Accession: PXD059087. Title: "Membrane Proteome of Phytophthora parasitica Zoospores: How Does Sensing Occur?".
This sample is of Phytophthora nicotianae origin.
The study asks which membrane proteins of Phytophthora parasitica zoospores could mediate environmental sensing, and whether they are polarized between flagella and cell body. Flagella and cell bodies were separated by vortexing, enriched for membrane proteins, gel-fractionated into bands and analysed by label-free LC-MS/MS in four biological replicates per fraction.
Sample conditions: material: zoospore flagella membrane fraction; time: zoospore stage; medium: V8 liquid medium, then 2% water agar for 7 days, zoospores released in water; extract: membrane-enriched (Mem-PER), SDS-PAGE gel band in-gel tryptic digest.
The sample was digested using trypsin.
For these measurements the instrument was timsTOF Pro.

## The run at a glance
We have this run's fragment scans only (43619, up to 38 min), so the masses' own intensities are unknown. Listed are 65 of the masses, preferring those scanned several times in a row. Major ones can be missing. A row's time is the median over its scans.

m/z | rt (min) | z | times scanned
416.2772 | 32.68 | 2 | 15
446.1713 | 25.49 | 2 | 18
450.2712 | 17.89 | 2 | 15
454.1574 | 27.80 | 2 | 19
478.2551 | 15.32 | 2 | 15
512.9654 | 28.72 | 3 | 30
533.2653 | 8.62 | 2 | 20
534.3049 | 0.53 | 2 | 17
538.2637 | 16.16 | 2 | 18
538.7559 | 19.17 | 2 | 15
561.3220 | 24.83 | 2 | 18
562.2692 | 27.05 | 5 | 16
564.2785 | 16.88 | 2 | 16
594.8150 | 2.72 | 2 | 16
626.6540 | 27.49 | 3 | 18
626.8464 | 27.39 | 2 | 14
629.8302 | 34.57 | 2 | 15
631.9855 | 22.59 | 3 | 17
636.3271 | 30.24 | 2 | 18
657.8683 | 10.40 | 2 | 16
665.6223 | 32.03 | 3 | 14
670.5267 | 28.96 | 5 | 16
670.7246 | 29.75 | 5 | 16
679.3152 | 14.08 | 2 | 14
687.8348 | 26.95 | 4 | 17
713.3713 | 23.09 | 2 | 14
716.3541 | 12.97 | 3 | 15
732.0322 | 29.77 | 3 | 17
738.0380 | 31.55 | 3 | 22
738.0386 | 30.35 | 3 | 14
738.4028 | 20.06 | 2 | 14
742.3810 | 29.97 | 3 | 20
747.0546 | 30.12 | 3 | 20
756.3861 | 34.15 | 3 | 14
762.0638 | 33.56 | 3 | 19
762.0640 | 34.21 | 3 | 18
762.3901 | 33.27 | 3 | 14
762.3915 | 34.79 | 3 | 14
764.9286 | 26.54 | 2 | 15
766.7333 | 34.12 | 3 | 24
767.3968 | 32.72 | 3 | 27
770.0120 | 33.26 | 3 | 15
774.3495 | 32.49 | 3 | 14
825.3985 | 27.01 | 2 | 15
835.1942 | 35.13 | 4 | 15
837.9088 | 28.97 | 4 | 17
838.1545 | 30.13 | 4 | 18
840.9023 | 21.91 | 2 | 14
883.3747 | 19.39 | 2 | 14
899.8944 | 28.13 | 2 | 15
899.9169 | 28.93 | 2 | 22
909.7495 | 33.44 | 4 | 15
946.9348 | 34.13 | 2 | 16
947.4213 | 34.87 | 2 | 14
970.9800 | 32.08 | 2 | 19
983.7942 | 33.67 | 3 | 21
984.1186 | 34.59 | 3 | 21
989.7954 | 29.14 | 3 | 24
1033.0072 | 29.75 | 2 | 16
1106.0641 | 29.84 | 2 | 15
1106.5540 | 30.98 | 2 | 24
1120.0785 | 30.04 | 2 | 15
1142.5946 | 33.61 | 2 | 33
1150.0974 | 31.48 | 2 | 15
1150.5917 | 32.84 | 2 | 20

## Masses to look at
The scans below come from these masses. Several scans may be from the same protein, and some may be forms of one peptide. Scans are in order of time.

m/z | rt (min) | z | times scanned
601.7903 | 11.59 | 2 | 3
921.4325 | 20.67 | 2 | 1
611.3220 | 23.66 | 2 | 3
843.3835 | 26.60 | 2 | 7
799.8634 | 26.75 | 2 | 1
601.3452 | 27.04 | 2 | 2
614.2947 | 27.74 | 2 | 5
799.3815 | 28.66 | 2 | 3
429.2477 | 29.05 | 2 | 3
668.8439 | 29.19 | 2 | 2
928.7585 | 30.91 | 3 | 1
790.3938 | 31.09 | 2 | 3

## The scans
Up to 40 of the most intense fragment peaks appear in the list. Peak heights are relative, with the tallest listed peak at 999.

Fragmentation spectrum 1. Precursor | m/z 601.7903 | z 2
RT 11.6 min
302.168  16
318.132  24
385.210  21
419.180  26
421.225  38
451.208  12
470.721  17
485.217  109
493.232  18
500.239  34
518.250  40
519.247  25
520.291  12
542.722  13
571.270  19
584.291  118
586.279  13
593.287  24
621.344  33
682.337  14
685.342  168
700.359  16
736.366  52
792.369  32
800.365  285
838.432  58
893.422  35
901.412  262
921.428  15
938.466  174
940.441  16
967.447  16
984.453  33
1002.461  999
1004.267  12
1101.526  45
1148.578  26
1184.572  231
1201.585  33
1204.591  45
Identified fragments: {"1002.461": "y8+", "800.365": "y6+", "901.412": "y7+", "938.466": "y8-CH4SO+", "685.342": "y5+", "584.291": "y4+", "485.217": "y3+", "736.366": "y6-CH4SO+", "1101.526": "y9+", "518.250": "b5+", "500.239": "b5-H2O+", "984.453": "y8-H2O+", "419.180": "int TTDT", "318.132": "int TTD", "593.287": "prec-NH3++", "385.210": "b4-H2O+", "700.359": "b7-H2O+", "302.168": "b3+", "451.208": "y7++", "520.291": "y4-CH4SO+"}
Peptide call: TVTTDTVYM(+15.99)R
Match probability: 0.99
Runners-up: none close
Protein: Uncharacterized protein (AM587_10017768, A0A0W8BZQ0)

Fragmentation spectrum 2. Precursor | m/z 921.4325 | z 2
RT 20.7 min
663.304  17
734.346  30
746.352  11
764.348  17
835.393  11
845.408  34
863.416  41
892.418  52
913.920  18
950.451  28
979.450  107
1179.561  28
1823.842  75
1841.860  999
Identified fragments: {"1841.860": "prec+", "979.450": "y9+", "892.418": "y8+", "863.416": "b8+", "845.408": "b8-H2O+", "734.346": "y6+", "950.451": "b9+", "1179.561": "y11+", "663.304": "b6+", "764.348": "b7+", "835.393": "y7+"}
Peptide call: FGLESETVSGTTDQQSR
Match probability: 0.90
Runners-up: none close
Protein: Uncharacterized protein (AM587_10017768, A0A0W8BZQ0)

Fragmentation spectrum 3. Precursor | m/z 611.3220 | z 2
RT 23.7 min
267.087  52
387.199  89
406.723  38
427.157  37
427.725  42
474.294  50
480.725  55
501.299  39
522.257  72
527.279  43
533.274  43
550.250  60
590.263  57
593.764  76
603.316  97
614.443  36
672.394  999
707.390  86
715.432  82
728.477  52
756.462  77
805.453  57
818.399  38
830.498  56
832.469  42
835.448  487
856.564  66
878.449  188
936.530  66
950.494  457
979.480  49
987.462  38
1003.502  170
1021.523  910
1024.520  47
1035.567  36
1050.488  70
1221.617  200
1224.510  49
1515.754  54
Identified fragments: {"672.394": "y6+", "1021.523": "y9+", "835.448": "y7+", "950.494": "y8+", "1003.502": "y9-H2O+", "522.257": "a5+", "550.250": "b5+", "474.294": "y4+"}
Peptide call: SLADYPTVEVK
Match probability: 0.99
Runners-up: none close
Protein: Uncharacterized protein (L914_16519, W2MKI5)

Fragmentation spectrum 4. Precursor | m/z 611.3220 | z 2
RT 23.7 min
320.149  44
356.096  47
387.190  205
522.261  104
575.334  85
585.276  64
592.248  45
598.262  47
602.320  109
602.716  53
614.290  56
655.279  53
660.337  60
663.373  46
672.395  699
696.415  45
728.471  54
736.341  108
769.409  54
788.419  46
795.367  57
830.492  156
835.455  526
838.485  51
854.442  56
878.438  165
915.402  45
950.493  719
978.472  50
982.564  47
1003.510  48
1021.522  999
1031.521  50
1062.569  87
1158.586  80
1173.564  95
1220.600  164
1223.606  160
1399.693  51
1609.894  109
Same precursor as scan 3 and at about the same time. The peaks in common include scan 3's y6+, y7+, y8+ and y9+.
Identified fragments: {"1021.522": "y9+", "950.493": "y8+", "672.395": "y6+", "835.455": "y7+", "387.190": "b4+", "602.320": "prec-H2O++", "575.334": "y5+", "1003.510": "y9-H2O+"}
Peptide call: SLADYPTVEVK
Match probability: 0.99
Runners-up: none close
Protein: Uncharacterized protein (L914_16519, W2MKI5)

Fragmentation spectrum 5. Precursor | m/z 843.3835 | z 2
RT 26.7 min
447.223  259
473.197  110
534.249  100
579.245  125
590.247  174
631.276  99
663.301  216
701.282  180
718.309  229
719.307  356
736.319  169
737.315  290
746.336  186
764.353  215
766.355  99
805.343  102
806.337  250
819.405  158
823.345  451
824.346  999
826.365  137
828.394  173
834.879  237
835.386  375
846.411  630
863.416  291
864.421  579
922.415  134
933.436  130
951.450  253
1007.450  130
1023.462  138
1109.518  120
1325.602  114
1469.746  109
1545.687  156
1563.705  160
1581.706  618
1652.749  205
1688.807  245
Relative to scan 2, this peptide measures about 156.10 Da lighter. Shared peaks include that scan's b6+, b7+ and b8+. Shifted by that mass: that scan's y8+ to 736.319 (y7+ here), y9+ to 823.345 (y8+ here), y11+ to 1023.462 (y10+ here).
Identified fragments: {"823.345": "y8+", "835.386": "prec-NH3++ isotope", "863.416": "b8+", "447.223": "b4+", "834.879": "prec-NH3++", "718.309": "y7-H2O+", "663.301": "b6+", "764.353": "b7+", "746.336": "b7-H2O+", "736.319": "y7+", "1563.705": "b15-NH3+", "1023.462": "y10+", "922.415": "y9+", "473.197": "int TDQQ", "805.343": "y8-H2O+", "534.249": "b5+"}
Peptide call: FGLESETVSGTTDQQS
Match probability: 0.90
Runners-up: none close
Protein: Uncharacterized protein (AM587_10017768, A0A0W8BZQ0)

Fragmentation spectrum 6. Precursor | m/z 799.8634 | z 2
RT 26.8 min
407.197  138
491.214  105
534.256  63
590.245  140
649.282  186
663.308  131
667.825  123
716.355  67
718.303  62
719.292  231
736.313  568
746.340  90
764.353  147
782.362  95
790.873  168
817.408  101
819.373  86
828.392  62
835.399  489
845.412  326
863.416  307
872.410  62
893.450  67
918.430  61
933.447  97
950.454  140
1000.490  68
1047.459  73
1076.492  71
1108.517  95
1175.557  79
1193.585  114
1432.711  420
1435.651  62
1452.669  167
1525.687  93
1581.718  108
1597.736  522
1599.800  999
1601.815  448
Relative to scan 5, the neutral mass is about 87.04 Da lighter. Recurring here: scan 5's b5+, b6+, b7+ and b8+. Shifted by that mass: scan 5's y7+ to 649.282 (y6+ here), y8+ to 736.313 (y7+ here).
Identified fragments: {"736.313": "y7+", "835.399": "y8+", "845.412": "b8-H2O+", "863.416": "b8+", "719.292": "y7-NH3+", "649.282": "y6+", "790.873": "prec-H2O++", "1452.669": "b14+", "764.353": "b7+", "950.454": "b9+", "663.308": "b6+", "491.214": "y4+", "1108.517": "b11+", "746.340": "b7-H2O+", "1047.459": "y10-H2O+", "534.256": "b5+", "1435.651": "b14-NH3+", "718.303": "y7-H2O+", "918.430": "y9-H2O+"}
Peptide call: FGLESETVSGTTDQQ
Match probability: 0.99
Runners-up: none close
Protein: Uncharacterized protein (AM587_10017768, A0A0W8BZQ0)

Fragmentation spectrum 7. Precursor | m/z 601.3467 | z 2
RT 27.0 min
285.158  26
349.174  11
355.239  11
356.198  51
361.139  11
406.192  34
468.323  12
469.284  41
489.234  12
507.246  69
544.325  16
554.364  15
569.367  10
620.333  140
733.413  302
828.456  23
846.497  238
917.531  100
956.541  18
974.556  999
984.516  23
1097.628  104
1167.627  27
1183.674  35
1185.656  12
Identified fragments: {"974.556": "y10+", "733.413": "y7+", "846.497": "y8+", "620.333": "y6+", "917.531": "y9+", "507.246": "y5+", "356.198": "b4+", "469.284": "b5+", "406.192": "y4+", "285.158": "b3+", "956.541": "y10-H2O+", "544.325": "y11++", "489.234": "y5-H2O+", "355.239": "int IGAI", "361.139": "int TGSD", "349.174": "y3+"}
Peptide call: NIGAIIITGSDK
Match probability: 0.99
Runners-up: none close
Protein: Probable enoyl-CoA hydratase, mitochondrial (L914_06592, W2NMN3)

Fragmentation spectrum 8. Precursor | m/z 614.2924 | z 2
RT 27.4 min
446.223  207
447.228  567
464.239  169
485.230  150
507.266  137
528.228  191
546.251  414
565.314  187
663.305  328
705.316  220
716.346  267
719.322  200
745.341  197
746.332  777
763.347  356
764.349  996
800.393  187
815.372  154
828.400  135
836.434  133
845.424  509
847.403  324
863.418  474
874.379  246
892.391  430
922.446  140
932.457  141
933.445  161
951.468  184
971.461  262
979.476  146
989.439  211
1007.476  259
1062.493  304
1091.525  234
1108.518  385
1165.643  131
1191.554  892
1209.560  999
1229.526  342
Relative to scan 6, the neutral mass is about 371.14 Da lighter. Recurring here: scan 6's b6+, b7+, b8+ and b11+.
Identified fragments: {"764.349": "b7+", "746.332": "b7-H2O+", "447.228": "b4+", "863.418": "b8+", "892.391": "y9-H2O+", "1108.518": "b11+", "763.347": "y8-H2O+", "663.305": "b6+", "1062.493": "y11-H2O+", "1007.476": "b10+", "446.223": "y5-H2O+", "464.239": "y5+", "979.476": "a10+"}
Peptide call: FGLESETVSGTT
Match probability: 0.99
Runners-up: none close
Protein: Uncharacterized protein (AM587_10017768, A0A0W8BZQ0)

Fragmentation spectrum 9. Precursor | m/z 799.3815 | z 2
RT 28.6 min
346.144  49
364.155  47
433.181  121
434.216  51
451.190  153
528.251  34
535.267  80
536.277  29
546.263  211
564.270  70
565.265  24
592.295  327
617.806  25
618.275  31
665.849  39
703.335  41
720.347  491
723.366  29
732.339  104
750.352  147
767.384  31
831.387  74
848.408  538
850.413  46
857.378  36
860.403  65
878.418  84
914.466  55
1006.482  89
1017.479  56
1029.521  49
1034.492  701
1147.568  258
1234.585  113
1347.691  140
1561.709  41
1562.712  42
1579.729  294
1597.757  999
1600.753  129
Identified fragments: {"1597.757": "prec+", "1034.492": "y8+", "848.408": "y7+", "720.347": "y6+", "592.295": "y5+", "1147.568": "y9+", "546.263": "b5-H2O+", "451.190": "b4+", "750.352": "b6+", "1347.691": "y11+", "433.181": "b4-H2O+", "1234.585": "y10+", "732.339": "b6-H2O+", "1006.482": "b8+", "878.418": "b7+", "535.267": "y4+", "831.387": "y7-NH3+", "564.270": "b5+", "860.403": "b7-H2O+", "434.216": "y3+", "346.144": "b3-H2O+", "364.155": "b3+", "850.413": "a7+", "536.277": "a5+", "617.806": "y10++"}
Peptide call: M(+31.99)SLSLWQQGTC(+57.02)VR
Match probability: 0.90
Runners-up: none close
Protein: Uncharacterized protein (AM587_10017768, A0A0W8BZQ0)

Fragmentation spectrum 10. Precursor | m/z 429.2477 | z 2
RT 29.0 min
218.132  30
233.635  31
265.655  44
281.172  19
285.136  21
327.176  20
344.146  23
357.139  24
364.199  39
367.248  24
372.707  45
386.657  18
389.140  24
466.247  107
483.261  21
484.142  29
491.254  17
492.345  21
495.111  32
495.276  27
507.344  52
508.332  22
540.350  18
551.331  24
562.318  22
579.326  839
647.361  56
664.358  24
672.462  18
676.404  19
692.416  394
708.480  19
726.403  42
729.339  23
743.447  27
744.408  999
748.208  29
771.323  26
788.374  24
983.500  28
Identified fragments: no ion series assigned
Peptide call: not identified

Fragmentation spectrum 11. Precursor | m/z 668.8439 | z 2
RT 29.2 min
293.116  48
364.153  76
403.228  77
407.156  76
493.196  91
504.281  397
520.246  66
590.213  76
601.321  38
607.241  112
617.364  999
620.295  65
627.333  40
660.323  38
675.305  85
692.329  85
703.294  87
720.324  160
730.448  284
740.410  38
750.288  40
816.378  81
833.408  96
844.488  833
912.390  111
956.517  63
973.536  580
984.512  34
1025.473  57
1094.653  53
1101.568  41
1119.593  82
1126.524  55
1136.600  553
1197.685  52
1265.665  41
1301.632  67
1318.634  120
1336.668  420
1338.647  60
Identified fragments: {"617.364": "y5+", "844.488": "y7+", "973.536": "y8+", "1136.600": "y9+", "504.281": "y4+", "730.448": "y6+", "720.324": "b6+", "607.241": "b5+", "833.408": "b7+", "493.196": "b4+", "703.294": "b6-NH3+", "692.329": "a6+", "816.378": "b7-NH3+", "403.228": "y3+", "364.153": "b3+", "407.156": "int YEN", "590.213": "b5-NH3+", "520.246": "int YENI", "956.517": "y8-NH3+", "293.116": "int EY", "660.323": "prec-NH3++"}
Peptide call: AEYENILTEVR
Match probability: 0.99
Runners-up: none close
Protein: Probable enoyl-CoA hydratase, mitochondrial (L914_06592, W2NMN3)

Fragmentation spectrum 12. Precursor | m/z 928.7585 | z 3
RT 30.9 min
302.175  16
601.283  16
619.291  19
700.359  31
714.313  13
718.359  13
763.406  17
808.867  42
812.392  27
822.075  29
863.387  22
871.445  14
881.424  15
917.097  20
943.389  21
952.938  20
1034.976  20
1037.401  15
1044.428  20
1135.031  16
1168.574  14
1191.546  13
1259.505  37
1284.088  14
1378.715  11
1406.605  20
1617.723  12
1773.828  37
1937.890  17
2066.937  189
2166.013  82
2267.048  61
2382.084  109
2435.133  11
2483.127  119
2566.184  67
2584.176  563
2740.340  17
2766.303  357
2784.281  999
Against scan 1, this peptide measures about 1581.69 Da heavier. The peaks in common include that scan's b3+. Shifted by that mass: scan 1's y3+ to 2066.937 (y18+ here), y4+ to 2166.013 (y19+ here), y5+ to 2267.048 (y20+ here), y6+ to 2382.084 (y21+ here), y7+ to 2483.127 (y22+ here).
Identified fragments: {"2784.281": "prec+", "2584.176": "y23+", "2066.937": "y18+", "2483.127": "y22+", "2382.084": "y21+", "2166.013": "y19+", "2566.184": "y23-H2O+", "2267.048": "y20+", "808.867": "y15++", "1259.505": "y12+", "700.359": "b7-H2O+", "943.389": "y8+", "1406.605": "y13+", "1044.428": "y9+", "619.291": "b6+", "763.406": "b13++", "601.283": "b6-H2O+", "302.175": "b3+", "881.424": "b8+", "1284.088": "y23-NH3++", "1168.574": "b10+", "1191.546": "y21++", "714.313": "y6+", "718.359": "b7+", "1378.715": "b12+"}
Peptide call: TVTTDTVYMRPIFSGATDNSNLDHE
Match probability: 0.90
Runners-up: none close
Protein: Uncharacterized protein (AM587_10017768, A0A0W8BZQ0)

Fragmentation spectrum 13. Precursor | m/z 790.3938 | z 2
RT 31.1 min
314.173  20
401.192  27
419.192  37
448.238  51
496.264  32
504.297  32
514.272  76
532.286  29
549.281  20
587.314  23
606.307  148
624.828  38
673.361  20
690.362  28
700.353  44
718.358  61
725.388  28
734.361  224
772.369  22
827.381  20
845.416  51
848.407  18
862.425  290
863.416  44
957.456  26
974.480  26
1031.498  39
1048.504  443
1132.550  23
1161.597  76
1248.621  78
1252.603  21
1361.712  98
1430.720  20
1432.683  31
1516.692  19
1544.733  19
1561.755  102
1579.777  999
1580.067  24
Identified fragments: {"1579.777": "prec+", "1048.504": "y8+", "862.425": "y7+", "734.361": "y6+", "606.307": "y5+", "1361.712": "y11+", "1248.621": "y10+", "514.272": "b5-H2O+", "1161.597": "y9+", "718.358": "b6+", "448.238": "y3+", "700.353": "b6-H2O+", "1031.498": "b9+", "419.192": "b4+", "532.286": "b5+", "401.192": "b4-H2O+", "974.480": "b8+", "957.456": "b8-NH3+", "1132.550": "b10+", "1430.720": "y12-H2O+", "549.281": "y4+"}
Peptide call: MSLSLWQQGTC(+57.02)VR(+14.02)
Match probability: 0.90
Runners-up: none close
Protein: Uncharacterized protein (AM587_10017768, A0A0W8BZQ0)

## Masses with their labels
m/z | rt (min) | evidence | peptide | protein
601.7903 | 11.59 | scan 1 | TVTTDTVYM(+15.99)R | Uncharacterized protein (A0A0W8BZQ0)
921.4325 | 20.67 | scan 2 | FGLESETVSGTTDQQSR | Uncharacterized protein (A0A0W8BZQ0)
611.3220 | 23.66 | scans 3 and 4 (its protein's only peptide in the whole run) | SLADYPTVEVK | Uncharacterized protein (W2MKI5) (rests on one peptide)
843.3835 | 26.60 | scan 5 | FGLESETVSGTTDQQS | Uncharacterized protein (A0A0W8BZQ0)
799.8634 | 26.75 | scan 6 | FGLESETVSGTTDQQ | Uncharacterized protein (A0A0W8BZQ0)
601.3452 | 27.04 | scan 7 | NIGAIIITGSDK | Probable enoyl-CoA hydratase, mitochondrial (W2NMN3)
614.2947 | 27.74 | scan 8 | FGLESETVSGTT | Uncharacterized protein (A0A0W8BZQ0)
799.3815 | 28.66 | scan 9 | M(+31.99)SLSLWQQGTC(+57.02)VR | Uncharacterized protein (A0A0W8BZQ0)
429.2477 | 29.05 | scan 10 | not assigned | -
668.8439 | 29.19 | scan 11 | AEYENILTEVR | Probable enoyl-CoA hydratase, mitochondrial (W2NMN3)
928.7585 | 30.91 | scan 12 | TVTTDTVYMRPIFSGATDNSNLDHE | Uncharacterized protein (A0A0W8BZQ0)
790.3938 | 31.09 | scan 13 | MSLSLWQQGTC(+57.02)VR(+14.02) | Uncharacterized protein (A0A0W8BZQ0)

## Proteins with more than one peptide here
- Scans 1, 2, 5, 6, 8, 9, 12 and 13: 7 peptides of Uncharacterized protein (AM587_10017768, A0A0W8BZQ0). These scans cover residues 126-138, 146-170 and 178-194 of its 245 residues.
- Scans 7 and 11: 2 peptides of Probable enoyl-CoA hydratase, mitochondrial (L914_06592, W2NMN3). These scans cover residues 105-115 and 152-163 of its 361 residues.